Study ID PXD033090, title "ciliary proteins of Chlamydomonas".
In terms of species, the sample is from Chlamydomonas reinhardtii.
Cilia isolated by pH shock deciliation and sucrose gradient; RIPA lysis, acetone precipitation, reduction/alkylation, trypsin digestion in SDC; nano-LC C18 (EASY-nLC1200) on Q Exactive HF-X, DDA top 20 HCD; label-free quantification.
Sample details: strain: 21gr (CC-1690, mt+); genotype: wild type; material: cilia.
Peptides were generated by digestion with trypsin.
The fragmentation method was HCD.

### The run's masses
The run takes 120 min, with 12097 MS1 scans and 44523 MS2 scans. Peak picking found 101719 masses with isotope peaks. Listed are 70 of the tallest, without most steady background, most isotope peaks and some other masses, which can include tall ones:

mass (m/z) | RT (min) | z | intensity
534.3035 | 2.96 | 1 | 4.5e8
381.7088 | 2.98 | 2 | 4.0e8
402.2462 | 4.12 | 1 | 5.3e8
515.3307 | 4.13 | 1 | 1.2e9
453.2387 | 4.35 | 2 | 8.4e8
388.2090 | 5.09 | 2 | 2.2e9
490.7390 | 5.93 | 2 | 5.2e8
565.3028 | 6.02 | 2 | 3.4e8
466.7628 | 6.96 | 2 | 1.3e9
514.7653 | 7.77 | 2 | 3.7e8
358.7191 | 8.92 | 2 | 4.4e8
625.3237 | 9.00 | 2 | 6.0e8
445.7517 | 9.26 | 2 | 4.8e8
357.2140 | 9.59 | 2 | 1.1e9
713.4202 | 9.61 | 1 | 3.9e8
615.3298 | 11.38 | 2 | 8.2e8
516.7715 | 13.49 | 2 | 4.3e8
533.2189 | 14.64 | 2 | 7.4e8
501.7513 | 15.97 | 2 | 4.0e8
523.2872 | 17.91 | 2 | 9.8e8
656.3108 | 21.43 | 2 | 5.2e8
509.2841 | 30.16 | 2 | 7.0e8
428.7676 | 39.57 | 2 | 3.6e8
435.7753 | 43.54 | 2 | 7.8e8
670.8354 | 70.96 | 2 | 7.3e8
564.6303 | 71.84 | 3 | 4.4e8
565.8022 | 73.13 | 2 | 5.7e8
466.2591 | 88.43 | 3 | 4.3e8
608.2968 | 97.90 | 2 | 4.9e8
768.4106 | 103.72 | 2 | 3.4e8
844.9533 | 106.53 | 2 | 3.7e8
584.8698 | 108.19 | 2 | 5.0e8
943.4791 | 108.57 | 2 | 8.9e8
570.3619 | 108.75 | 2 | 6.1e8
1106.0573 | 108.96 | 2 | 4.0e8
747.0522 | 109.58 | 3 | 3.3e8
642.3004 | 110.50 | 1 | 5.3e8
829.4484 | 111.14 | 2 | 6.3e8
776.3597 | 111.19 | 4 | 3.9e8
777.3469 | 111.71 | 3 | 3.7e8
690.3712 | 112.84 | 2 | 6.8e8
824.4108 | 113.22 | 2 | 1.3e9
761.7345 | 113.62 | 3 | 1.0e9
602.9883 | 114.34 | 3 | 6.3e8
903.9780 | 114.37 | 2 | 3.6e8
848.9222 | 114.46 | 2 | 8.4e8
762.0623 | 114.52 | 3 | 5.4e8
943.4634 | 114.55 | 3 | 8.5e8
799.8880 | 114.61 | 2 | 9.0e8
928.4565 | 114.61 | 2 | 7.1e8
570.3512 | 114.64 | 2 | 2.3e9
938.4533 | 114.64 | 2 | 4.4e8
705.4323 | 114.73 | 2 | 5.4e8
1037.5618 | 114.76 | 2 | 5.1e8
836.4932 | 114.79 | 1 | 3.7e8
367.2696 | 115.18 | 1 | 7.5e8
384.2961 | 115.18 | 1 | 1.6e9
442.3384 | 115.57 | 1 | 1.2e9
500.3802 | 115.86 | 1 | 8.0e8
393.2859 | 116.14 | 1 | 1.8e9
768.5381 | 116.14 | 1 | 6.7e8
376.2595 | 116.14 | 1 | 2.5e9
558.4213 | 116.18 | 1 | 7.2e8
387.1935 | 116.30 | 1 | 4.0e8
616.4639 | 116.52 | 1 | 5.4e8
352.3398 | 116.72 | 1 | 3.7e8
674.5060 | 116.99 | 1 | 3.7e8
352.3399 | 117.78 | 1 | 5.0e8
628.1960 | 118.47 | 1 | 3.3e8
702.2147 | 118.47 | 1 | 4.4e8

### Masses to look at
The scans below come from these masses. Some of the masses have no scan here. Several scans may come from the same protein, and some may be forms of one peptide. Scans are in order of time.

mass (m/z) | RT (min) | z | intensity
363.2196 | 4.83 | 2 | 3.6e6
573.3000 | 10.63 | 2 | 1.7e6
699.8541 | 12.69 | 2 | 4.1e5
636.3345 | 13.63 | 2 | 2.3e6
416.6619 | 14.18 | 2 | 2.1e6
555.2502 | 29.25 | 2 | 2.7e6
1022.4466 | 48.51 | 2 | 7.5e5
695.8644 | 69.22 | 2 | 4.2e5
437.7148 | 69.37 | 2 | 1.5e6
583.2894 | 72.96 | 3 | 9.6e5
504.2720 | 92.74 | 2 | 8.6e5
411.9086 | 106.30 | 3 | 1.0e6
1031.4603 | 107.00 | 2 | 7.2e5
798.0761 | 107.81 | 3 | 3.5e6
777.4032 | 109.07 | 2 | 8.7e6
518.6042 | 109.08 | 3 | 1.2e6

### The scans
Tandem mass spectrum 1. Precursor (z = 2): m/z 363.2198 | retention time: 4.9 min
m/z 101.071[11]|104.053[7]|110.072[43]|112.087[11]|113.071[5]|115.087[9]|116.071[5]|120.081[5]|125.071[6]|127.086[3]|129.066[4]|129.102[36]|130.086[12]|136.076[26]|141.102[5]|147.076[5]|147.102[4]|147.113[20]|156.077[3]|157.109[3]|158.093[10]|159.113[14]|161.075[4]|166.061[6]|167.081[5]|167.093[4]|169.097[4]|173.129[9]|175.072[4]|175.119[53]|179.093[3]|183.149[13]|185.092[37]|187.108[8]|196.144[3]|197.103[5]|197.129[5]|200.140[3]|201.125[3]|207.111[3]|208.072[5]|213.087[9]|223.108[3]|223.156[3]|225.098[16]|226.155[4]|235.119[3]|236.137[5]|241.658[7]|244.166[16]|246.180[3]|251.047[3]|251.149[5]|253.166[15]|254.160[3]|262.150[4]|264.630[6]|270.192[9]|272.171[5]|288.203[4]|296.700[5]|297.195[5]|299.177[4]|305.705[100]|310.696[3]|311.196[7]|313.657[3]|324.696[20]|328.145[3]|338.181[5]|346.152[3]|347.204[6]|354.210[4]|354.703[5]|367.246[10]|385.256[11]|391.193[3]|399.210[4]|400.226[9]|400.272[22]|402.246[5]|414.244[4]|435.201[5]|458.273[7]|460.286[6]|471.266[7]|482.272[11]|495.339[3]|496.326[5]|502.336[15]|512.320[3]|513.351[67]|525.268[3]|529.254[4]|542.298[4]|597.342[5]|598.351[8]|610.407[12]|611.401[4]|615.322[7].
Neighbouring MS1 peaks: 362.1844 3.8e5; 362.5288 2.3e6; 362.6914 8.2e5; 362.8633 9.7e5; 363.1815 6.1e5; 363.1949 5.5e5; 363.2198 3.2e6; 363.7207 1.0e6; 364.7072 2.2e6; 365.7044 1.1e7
Explained peaks: 147.113 (y1+), 244.166 (y2+), 597.342 (y6+), 299.177 (y6++), 354.210 (b4+), 482.272 (b5+), 129.102 (y1-H2O+), 130.086 (y1-NH3+), 226.155 (y2-H2O+), 262.150 (y5-NH3++), 169.097 (b2-NH3+), 354.703 (parent-NH3++), 101.071 (imm. Q)
Call: KGPAQPK
Assignment confidence: 0.85
Competing matches: none of these (prob. 0.15)

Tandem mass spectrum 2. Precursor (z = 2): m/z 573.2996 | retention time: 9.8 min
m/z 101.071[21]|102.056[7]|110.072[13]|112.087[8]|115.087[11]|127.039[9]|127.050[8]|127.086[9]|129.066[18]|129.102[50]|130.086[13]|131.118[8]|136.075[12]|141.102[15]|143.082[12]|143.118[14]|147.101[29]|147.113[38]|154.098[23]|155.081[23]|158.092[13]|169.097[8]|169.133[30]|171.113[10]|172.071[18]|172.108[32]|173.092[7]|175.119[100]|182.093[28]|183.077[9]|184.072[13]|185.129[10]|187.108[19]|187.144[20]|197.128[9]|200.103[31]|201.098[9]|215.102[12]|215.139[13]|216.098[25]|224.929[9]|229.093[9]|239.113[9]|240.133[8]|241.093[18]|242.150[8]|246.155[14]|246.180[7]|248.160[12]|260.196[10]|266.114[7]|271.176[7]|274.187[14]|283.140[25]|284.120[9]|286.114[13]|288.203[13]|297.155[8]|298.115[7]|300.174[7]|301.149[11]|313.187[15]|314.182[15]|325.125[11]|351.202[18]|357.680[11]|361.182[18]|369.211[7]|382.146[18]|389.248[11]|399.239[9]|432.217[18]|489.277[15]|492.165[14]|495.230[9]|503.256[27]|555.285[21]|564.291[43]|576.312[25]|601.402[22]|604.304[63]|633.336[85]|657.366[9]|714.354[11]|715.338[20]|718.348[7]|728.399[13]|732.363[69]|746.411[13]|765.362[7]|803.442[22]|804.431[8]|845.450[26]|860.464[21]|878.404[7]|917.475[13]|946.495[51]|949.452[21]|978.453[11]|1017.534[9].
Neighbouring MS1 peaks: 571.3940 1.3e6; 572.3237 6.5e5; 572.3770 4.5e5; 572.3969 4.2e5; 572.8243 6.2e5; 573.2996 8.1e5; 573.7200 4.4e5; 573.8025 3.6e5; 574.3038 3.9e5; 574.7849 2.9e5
Explained peaks: 175.119 (y1+), 361.182 (y3+), 432.217 (y4+), 503.256 (y5+), 604.304 (y6+), 732.363 (y7+), 845.450 (y8+), 946.495 (y9+), 1017.534 (y10+), 200.103 (b2+), 301.149 (b3+), 158.092 (y1-NH3+), 714.354 (y7-H2O+), 715.338 (y7-NH3+), 357.680 (y7-H2O++), 182.093 (b2-H2O+), 183.077 (b2-NH3+), 283.140 (b3-H2O+), 284.120 (b3-NH3+), 101.071 (a1+), 172.108 (a2+), 564.291 (parent-H2O++), 102.056 (imm. E), 112.087 (imm. R-NH3)
Call: QATLQTAAGER
Assignment confidence: 0.99

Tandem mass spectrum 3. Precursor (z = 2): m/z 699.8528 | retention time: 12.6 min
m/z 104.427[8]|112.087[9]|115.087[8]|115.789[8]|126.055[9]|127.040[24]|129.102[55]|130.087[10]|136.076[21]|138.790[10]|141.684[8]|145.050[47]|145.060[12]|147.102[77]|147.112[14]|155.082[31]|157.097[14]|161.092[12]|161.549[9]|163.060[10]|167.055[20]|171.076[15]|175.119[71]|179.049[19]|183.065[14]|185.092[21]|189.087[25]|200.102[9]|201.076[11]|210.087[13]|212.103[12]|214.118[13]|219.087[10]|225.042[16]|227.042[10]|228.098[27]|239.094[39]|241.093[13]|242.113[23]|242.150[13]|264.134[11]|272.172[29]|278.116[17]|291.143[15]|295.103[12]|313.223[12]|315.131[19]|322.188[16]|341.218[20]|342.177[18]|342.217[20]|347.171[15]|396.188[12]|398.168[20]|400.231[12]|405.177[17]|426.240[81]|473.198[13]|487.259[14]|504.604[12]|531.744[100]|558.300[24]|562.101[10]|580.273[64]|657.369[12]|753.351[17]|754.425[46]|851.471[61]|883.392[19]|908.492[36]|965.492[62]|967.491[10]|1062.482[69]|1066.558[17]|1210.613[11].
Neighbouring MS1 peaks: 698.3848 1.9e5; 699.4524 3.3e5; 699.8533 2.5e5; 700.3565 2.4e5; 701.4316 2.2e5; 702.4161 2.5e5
Explained peaks: 175.119 (y1+), 272.172 (y2+), 400.231 (y4+), 487.259 (y5+), 558.300 (y6+), 657.369 (y7+), 754.425 (y8+), 851.471 (y9+), 426.240 (y9++), 908.492 (y10+), 1066.558 (y12+), 1210.613 (y14+), 189.087 (b2+), 171.076 (b2-H2O+), 228.098 (b3-H2O+), 315.131 (b4-H2O+), 473.198 (b6-H2O+), 161.092 (a2+), 212.103 (internal GGP), 112.087 (imm. R-NH3)
Call: TSGSTGGPPVASGAPR
Assignment confidence: 0.99

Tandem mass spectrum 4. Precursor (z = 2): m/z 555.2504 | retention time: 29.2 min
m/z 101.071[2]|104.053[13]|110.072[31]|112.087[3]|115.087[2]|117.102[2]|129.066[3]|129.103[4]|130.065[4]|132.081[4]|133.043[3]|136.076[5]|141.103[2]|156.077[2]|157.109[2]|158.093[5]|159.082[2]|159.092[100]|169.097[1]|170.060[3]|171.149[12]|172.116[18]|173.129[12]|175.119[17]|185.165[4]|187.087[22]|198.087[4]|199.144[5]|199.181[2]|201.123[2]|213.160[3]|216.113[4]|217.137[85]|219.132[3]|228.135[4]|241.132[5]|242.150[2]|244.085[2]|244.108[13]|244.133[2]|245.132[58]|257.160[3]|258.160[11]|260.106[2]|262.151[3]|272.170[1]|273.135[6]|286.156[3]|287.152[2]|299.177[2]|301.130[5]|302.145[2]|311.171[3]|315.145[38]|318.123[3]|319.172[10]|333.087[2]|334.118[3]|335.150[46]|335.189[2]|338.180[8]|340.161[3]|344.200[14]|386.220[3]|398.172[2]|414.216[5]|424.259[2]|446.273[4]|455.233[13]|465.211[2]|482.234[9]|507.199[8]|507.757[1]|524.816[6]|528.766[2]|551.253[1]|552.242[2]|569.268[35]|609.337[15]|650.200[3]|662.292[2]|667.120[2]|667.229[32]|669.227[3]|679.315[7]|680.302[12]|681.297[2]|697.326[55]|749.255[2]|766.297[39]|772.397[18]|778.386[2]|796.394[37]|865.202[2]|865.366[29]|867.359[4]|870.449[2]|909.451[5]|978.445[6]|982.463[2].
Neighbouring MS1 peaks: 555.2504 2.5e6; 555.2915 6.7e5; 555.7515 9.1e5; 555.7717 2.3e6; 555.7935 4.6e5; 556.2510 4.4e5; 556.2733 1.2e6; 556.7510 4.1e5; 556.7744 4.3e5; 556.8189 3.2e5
Explained peaks: 175.119 (y1+), 335.150 (y2+), 507.199 (y4+), 667.229 (y5+), 334.118 (y5++), 766.297 (y6+), 865.366 (y7+), 978.445 (y8+), 245.132 (b2+), 344.200 (b3+), 157.109 (y1-H2O+), 158.093 (y1-NH3+), 318.123 (y2-NH3+), 650.200 (y5-NH3+), 217.137 (a2+), 333.087 (internal C(+57.02)GD), 104.053 (imm. M), 112.087 (imm. R-NH3), 133.043 (imm. C(cam))
Call: MLVVC(+57.02)GDC(+57.02)R
Assignment confidence: 0.99
Likely also present: AGWVQSYGSR/2 at m/z 555.77, with 129.066 (b2+), 262.151 (y2+), 315.145 (b3+), 319.172 (y3+), 414.216 (b4+), 482.234 (y4+), 569.268 (y5+), 697.326 (y6+), 796.394 (y7+)

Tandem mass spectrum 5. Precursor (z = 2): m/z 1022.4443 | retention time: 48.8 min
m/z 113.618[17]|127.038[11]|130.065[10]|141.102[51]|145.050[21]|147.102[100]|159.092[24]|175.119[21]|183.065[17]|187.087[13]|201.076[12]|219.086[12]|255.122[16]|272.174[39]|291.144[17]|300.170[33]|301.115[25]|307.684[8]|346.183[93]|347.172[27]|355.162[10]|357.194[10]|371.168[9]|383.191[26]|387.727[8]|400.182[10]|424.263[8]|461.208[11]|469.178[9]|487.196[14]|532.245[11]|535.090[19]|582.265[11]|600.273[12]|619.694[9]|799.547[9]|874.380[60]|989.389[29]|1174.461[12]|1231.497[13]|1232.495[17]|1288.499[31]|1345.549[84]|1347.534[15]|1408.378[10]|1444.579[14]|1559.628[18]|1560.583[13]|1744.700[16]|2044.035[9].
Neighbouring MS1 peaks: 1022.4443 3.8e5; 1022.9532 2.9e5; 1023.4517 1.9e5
Explained peaks: 175.119 (y1+), 346.183 (y4+), 461.208 (y5+), 532.245 (y6+), 874.380 (y12+), 989.389 (y13+), 1174.461 (y16+), 1231.497 (y17+), 1288.499 (y18+), 1345.549 (y19+), 1559.628 (y21+), 1744.700 (y24+), 300.170 (b2+), 357.194 (b3+), 600.273 (b6+), 582.265 (b6-H2O+), 272.174 (a2+), 301.115 (internal GGAD), 159.092 (imm. W), 1232.495 (y17+ 13C)
Call: LWGGADVGGGGGADGGGGGGADGGGR
Assignment confidence: 0.99

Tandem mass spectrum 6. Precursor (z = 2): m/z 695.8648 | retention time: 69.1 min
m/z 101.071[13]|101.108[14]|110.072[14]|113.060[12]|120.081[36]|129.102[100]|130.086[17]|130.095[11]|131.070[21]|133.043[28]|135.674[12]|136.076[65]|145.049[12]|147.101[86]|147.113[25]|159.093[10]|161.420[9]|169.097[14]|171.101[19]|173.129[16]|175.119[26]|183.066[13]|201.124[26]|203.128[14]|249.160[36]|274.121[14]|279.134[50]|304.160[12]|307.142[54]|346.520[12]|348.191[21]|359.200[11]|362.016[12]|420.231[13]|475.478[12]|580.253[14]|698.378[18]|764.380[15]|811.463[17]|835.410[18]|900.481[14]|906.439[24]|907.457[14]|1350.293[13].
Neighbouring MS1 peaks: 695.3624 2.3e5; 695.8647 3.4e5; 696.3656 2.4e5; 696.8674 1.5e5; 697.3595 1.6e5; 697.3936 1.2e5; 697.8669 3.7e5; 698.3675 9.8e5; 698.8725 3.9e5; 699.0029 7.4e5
Explained peaks: 147.113 (y1+), 307.142 (y2+), 420.231 (y3+), 580.253 (y4+), 764.380 (y6+), 835.410 (y7+), 906.439 (y8+), 698.378 (b8+), 811.463 (b9+), 129.102 (y1-H2O+), 130.086 (y1-NH3+), 169.097 (b2-NH3+), 101.108 (a1+), 133.043 (imm. C(cam))
Call: KGGELAAALC(+57.02)LC(+57.02)K
Assignment confidence: 0.99

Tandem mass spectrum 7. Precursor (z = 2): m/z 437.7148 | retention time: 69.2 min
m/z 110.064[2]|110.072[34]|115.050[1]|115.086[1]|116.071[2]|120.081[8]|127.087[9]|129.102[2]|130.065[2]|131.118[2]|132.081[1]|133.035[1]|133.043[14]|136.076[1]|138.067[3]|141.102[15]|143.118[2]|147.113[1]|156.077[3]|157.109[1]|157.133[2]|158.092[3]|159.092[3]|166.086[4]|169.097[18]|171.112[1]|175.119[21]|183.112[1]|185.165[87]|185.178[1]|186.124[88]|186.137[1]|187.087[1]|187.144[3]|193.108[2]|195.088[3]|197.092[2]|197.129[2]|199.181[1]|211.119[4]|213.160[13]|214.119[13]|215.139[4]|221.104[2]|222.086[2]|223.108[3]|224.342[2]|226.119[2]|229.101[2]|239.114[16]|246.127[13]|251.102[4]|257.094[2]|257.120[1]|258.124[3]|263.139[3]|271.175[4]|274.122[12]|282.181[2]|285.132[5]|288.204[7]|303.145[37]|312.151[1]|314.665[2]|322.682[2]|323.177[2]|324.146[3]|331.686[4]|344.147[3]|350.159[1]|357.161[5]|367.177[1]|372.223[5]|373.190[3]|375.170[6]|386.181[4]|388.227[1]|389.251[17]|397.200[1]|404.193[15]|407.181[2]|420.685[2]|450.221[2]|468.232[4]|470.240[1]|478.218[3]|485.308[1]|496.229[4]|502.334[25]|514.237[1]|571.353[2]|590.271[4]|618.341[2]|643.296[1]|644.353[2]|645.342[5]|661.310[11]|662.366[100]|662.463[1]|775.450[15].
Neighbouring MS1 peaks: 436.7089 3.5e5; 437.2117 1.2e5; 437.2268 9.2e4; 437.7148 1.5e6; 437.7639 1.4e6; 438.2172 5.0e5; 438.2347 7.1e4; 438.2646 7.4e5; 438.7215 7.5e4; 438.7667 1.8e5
Explained peaks: 166.086 (y1+), 303.145 (y2+), 404.193 (y3+), 590.271 (y4+), 661.310 (y5+), 214.119 (b2+), 285.132 (y2-H2O+), 386.181 (y3-H2O+), 643.296 (y5-H2O+), 197.092 (b2-NH3+), 186.124 (a2+), 496.229 (internal AWTH), 110.072 (imm. H), 120.081 (imm. F), 159.092 (imm. W)
Call: NVAWTHF
Assignment confidence: 0.75
Competing matches: none of these (prob. 0.25)

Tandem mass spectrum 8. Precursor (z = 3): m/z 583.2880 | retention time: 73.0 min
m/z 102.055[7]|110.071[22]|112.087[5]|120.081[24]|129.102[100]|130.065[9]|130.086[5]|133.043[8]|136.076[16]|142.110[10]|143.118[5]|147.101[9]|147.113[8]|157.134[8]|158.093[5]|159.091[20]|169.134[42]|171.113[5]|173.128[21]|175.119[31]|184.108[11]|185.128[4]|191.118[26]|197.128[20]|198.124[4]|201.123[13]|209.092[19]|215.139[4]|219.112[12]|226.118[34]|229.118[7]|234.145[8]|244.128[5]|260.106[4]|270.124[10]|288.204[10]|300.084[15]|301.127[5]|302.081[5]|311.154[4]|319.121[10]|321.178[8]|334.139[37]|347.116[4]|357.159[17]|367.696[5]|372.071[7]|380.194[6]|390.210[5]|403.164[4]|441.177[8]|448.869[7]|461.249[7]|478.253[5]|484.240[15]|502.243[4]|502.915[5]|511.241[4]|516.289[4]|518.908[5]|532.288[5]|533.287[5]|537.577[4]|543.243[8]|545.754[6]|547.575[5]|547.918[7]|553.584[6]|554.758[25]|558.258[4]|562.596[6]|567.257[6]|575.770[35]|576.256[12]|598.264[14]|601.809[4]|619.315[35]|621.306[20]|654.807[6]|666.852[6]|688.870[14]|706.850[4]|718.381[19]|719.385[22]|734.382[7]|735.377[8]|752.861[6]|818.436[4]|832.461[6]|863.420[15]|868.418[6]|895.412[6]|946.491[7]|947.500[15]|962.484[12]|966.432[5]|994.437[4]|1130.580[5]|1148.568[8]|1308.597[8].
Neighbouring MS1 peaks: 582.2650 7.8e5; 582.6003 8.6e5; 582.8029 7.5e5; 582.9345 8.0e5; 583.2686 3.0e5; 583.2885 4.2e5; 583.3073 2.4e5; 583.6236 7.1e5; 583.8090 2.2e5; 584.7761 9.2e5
Explained peaks: 147.113 (y1+), 234.145 (y2+), 321.178 (y3+), 484.240 (y4+), 621.306 (y5+), 311.154 (y5++), 734.382 (y6+), 367.696 (y6++), 863.420 (y7+), 962.484 (y8+), 1148.568 (y9+), 1308.597 (y10+), 654.807 (y10++), 752.861 (y12++), 502.243 (y12+++), 244.128 (b2+), 129.102 (y1-H2O+), 130.086 (y1-NH3+), 1130.580 (y9-H2O+), 226.118 (b2-H2O+), 868.418 (b7-NH3+), 357.159 (internal PVC(+57.02)), 380.194 (internal ELH), 102.055 (imm. E), 110.071 (imm. H), 133.043 (imm. C(cam)), 136.076 (imm. Y), 159.091 (imm. W)
Call: DKPVC(+57.02)WVELHYSSK
Assignment confidence: 0.99

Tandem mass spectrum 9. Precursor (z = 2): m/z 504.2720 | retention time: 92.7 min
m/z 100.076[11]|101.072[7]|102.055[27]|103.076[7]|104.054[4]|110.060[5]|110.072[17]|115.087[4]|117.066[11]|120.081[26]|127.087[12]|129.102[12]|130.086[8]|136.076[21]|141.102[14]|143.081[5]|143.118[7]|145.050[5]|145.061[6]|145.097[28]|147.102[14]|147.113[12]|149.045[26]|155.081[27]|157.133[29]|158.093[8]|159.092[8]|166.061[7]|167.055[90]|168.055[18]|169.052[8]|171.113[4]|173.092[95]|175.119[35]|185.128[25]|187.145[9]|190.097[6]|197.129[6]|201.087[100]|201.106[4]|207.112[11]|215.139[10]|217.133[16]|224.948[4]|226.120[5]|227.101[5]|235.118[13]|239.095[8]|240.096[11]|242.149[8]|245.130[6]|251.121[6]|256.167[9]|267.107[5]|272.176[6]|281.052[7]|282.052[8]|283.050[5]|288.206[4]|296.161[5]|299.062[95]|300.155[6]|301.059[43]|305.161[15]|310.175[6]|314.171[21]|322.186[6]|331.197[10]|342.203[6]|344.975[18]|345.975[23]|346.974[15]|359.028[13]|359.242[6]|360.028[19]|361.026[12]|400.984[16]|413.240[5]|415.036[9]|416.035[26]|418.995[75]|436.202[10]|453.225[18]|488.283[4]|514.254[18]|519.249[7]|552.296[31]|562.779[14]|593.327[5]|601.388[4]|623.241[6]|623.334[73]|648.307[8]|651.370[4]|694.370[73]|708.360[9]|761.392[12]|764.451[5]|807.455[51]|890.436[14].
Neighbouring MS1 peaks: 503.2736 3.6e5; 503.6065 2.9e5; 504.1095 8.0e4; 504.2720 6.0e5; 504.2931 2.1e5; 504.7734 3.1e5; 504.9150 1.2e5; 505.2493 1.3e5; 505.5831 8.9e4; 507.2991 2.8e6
Explained peaks: 175.119 (y1+), 322.186 (y2+), 453.225 (y3+), 552.296 (y4+), 623.334 (y5+), 694.370 (y6+), 807.455 (y7+), 201.087 (b2+), 314.171 (b3+), 158.093 (y1-NH3+), 305.161 (y2-NH3+), 436.202 (y3-NH3+), 296.161 (b3-H2O+), 173.092 (a2+), 242.149 (internal AAV), 256.167 (internal LAA), 102.055 (imm. E), 104.054 (imm. M), 120.081 (imm. F)
Call: AELAAVMFR
Assignment confidence: 0.99

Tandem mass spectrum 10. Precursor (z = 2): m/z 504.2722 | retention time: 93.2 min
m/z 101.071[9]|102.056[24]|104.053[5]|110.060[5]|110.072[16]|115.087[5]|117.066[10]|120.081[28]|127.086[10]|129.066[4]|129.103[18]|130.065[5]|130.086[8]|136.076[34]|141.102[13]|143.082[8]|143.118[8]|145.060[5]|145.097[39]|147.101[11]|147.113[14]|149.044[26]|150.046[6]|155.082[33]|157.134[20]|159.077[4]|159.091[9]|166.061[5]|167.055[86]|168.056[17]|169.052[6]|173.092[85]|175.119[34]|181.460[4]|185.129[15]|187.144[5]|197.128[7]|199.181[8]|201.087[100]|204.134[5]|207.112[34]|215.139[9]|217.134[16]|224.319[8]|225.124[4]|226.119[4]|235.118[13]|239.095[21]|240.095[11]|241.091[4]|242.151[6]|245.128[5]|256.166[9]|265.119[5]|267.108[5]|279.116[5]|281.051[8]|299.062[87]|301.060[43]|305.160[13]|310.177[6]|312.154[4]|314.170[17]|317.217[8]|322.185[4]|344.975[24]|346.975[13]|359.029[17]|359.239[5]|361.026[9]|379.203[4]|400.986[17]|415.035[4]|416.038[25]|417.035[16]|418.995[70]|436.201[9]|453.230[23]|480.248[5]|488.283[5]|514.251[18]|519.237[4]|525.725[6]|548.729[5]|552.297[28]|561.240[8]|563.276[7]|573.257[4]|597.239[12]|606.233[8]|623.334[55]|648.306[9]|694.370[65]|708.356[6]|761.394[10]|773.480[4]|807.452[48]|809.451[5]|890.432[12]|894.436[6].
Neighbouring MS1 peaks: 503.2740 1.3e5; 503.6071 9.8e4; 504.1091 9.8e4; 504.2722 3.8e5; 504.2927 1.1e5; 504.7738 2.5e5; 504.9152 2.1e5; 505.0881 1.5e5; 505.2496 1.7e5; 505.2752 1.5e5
The same precursor as scan 9. The peaks in common include scan 9's b3+, y1+, y2+, y3+, y4+, y5+, y6+ and y7+.
Explained peaks: 175.119 (y1+), 322.185 (y2+), 453.230 (y3+), 552.297 (y4+), 623.334 (y5+), 694.370 (y6+), 807.452 (y7+), 201.087 (b2+), 314.170 (b3+), 305.160 (y2-NH3+), 436.201 (y3-NH3+), 173.092 (a2+), 242.151 (internal AAV), 256.166 (internal LAA), 102.056 (imm. E), 104.053 (imm. M), 120.081 (imm. F)
Call: AELAAVMFR
Assignment confidence: 0.99

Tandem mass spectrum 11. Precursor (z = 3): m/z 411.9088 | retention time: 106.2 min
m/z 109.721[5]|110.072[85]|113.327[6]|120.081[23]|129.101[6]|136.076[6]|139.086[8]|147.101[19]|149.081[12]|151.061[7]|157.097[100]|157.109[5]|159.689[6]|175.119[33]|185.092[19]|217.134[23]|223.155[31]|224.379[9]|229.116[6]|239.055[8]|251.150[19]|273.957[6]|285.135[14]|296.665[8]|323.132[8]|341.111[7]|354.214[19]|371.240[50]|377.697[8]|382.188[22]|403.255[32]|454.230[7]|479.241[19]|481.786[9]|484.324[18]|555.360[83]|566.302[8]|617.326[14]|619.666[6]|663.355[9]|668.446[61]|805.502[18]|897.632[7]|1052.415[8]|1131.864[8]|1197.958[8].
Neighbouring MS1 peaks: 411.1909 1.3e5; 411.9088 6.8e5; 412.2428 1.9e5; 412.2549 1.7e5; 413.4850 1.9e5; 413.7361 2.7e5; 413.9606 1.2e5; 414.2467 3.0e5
Explained peaks: 175.119 (y1+), 371.240 (y3+), 484.324 (y4+), 555.360 (y5+), 668.446 (y6+), 805.502 (y7+), 403.255 (y7++), 185.092 (b2+), 157.109 (y1-H2O+), 354.214 (y3-NH3+), 157.097 (a2+), 223.155 (internal HI-CO), 251.150 (internal HI), 285.135 (internal FH), 382.188 (internal PFH), 479.241 (internal PPFH), 110.072 (imm. H), 120.081 (imm. F)
Call: SPPFHIAIPVR
Assignment confidence: 0.99

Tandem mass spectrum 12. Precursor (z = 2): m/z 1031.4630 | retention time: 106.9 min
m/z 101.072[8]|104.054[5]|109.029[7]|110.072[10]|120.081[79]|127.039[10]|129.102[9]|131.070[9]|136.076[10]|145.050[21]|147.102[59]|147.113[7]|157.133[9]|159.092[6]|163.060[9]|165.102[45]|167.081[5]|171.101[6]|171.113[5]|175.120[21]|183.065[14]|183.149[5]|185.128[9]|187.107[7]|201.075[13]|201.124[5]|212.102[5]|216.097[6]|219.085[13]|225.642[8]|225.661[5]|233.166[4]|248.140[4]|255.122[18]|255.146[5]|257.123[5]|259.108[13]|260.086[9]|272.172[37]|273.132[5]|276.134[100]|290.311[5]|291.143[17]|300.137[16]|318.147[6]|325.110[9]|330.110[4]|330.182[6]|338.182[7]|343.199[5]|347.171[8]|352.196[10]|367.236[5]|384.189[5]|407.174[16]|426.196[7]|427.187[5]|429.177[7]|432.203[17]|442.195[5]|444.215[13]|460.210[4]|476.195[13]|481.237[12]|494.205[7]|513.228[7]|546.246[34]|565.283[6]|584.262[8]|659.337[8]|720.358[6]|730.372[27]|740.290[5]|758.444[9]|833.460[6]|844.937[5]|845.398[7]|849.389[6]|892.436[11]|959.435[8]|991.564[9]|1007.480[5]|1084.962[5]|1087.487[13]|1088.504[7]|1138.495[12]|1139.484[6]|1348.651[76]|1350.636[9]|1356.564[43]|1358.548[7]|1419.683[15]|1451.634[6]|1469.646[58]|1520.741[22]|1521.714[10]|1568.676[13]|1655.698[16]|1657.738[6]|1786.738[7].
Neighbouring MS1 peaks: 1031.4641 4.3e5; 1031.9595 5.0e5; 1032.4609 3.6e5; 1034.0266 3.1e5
Explained peaks: no assignments
Call: unknown

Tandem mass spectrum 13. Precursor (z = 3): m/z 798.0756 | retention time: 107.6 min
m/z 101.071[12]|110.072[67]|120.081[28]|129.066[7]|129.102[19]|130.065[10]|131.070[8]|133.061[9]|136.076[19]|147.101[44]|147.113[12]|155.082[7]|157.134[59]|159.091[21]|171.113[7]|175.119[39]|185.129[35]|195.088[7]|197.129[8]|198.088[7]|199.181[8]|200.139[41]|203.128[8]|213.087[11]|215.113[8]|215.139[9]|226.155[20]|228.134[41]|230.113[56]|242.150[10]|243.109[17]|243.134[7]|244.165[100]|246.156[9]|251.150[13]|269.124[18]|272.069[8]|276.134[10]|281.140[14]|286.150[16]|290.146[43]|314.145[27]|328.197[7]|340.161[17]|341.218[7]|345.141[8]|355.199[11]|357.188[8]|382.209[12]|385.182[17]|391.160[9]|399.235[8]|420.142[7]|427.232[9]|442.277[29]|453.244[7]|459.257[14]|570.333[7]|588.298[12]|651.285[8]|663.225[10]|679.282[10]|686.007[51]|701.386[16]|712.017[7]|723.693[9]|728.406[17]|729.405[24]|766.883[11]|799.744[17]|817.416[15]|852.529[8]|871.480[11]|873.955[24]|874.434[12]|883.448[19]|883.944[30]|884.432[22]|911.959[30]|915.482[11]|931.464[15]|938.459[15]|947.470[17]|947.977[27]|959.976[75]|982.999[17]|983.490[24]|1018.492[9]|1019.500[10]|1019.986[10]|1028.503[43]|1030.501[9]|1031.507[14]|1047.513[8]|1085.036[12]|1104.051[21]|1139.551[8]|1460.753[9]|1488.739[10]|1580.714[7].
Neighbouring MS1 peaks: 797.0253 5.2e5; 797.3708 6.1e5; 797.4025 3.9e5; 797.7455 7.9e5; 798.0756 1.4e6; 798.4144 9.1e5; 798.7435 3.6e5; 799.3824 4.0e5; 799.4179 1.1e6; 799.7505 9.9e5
Explained peaks: 147.113 (y1+), 244.165 (y2+), 459.257 (y4+), 588.298 (y5+), 701.386 (y6+), 871.480 (y8+), 883.448 (y15++), 911.959 (y16++), 947.470 (y17++), 982.999 (y18++), 1104.051 (y22++), 1139.551 (y23++), 185.129 (b2+), 242.150 (b3+), 427.232 (b6+), 129.102 (y1-H2O+), 226.155 (y2-H2O+), 355.199 (y3-NH3+), 874.434 (y15-H2O++), 938.459 (y17-H2O++), 157.134 (a2+), 399.235 (a6+), 243.109 (internal AGGG), 345.141 (internal ESQ), 101.071 (imm. Q), 159.091 (imm. W), 883.944 (y15++ 13C), 947.977 (y17++ 13C)
Call: LAGGGAAAGPPDRDWQAVLESQPK with an M+1 precursor
Assignment confidence: 0.99

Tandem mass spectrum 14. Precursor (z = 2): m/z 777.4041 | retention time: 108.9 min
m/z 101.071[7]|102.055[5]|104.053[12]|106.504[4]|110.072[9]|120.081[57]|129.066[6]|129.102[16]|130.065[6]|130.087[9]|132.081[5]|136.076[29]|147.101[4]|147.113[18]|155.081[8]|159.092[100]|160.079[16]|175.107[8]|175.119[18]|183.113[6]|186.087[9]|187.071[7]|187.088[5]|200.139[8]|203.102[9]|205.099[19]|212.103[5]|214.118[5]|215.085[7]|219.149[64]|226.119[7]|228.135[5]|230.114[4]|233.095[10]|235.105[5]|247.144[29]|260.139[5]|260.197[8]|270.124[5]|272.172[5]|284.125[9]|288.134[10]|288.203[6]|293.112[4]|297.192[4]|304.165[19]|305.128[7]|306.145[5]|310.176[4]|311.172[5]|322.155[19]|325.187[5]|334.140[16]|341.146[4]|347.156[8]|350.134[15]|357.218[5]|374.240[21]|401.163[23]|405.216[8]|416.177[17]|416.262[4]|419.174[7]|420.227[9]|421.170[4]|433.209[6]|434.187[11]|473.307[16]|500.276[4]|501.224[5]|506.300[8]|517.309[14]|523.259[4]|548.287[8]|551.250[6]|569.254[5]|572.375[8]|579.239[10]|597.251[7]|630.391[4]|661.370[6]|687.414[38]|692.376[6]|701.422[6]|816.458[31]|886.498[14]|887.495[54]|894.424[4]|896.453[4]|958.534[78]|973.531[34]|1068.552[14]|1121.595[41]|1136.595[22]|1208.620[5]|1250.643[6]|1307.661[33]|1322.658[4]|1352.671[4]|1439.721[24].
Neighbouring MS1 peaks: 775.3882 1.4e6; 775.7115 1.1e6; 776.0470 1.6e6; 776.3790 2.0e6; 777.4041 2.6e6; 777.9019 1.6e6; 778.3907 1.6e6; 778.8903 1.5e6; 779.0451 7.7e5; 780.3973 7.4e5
Explained peaks: 175.119 (y1+), 288.203 (y2+), 416.262 (y3+), 517.309 (y4+), 630.391 (y5+), 687.414 (y6+), 816.458 (y7+), 887.495 (y8+), 958.534 (y9+), 1121.595 (y10+), 1250.643 (y11+), 1307.661 (y12+), 247.144 (b2+), 304.165 (b3+), 433.209 (b4+), 219.149 (a2+), 405.216 (a4+), 306.145 (internal YAA), 334.140 (internal FGE), 350.134 (internal GEY), 421.170 (internal GEYA), 101.071 (imm. Q), 102.055 (imm. E), 120.081 (imm. F), 136.076 (imm. Y)
Call: VFGEYAAEGITQLR
Assignment confidence: 0.99

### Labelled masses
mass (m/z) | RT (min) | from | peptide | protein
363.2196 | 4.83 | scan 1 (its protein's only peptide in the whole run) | KGPAQPK | Importin N-terminal domain-containing protein (A8JAH8) (rests on one peptide)
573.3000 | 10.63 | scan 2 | QATLQTAAGER | EF-hand domain-containing protein (A0A2K3DZR1)
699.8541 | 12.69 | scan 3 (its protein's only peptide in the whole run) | TSGSTGGPPVASGAPR | Testis-expressed sequence 9 protein (A0A2K3DSS2) (rests on one peptide)
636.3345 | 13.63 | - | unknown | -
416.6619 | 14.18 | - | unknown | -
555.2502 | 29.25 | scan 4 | MLVVC(+57.02)GDC(+57.02)R | Uncharacterized protein (A0A2K3DCV9)
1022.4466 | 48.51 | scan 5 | LWGGADVGGGGGADGGGGGGADGGGR | Uncharacterized protein (A0A2K3DCV9)
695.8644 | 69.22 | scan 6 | KGGELAAALC(+57.02)LC(+57.02)K | Uncharacterized protein (A0A2K3DCV9)
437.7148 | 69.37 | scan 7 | NVAWTHF (uncertain) | Uncharacterized protein (A0A2K3DCV9), if the peptide is right
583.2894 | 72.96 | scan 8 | DKPVC(+57.02)WVELHYSSK | Uncharacterized protein (A0A2K3DCV9)
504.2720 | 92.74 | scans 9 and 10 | AELAAVMFR | EF-hand domain-containing protein (A0A2K3DZR1)
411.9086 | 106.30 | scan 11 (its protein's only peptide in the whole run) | SPPFHIAIPVR | Uncharacterized protein (A8IYC7) (rests on one peptide)
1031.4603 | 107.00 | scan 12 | unknown | -
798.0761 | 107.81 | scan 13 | LAGGGAAAGPPDRDWQAVLESQPK with an M+1 precursor | Uncharacterized protein (A0A2K3DCV9)
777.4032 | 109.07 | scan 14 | VFGEYAAEGITQLR | Uncharacterized protein (A0A2K3DCV9)
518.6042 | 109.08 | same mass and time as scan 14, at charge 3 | VFGEYAAEGITQLR | Uncharacterized protein (A0A2K3DCV9)

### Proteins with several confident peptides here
- Scans 2, 9 and 10: 2 peptides of EF-hand domain-containing protein (CHLRE_03g203457v5, A0A2K3DZR1). These scans cover residues 25-35 and 237-245 of its 252 residues.
- Scans 4, 5, 6, 8, 13 and 14: 6 peptides of Uncharacterized protein (CHLRE_09g400300v5, A0A2K3DCV9). These scans cover residues 233-246, 295-318, 342-354, 507-515, 522-535 and 552-577 of its 644 residues. Scan 7 may belong here too.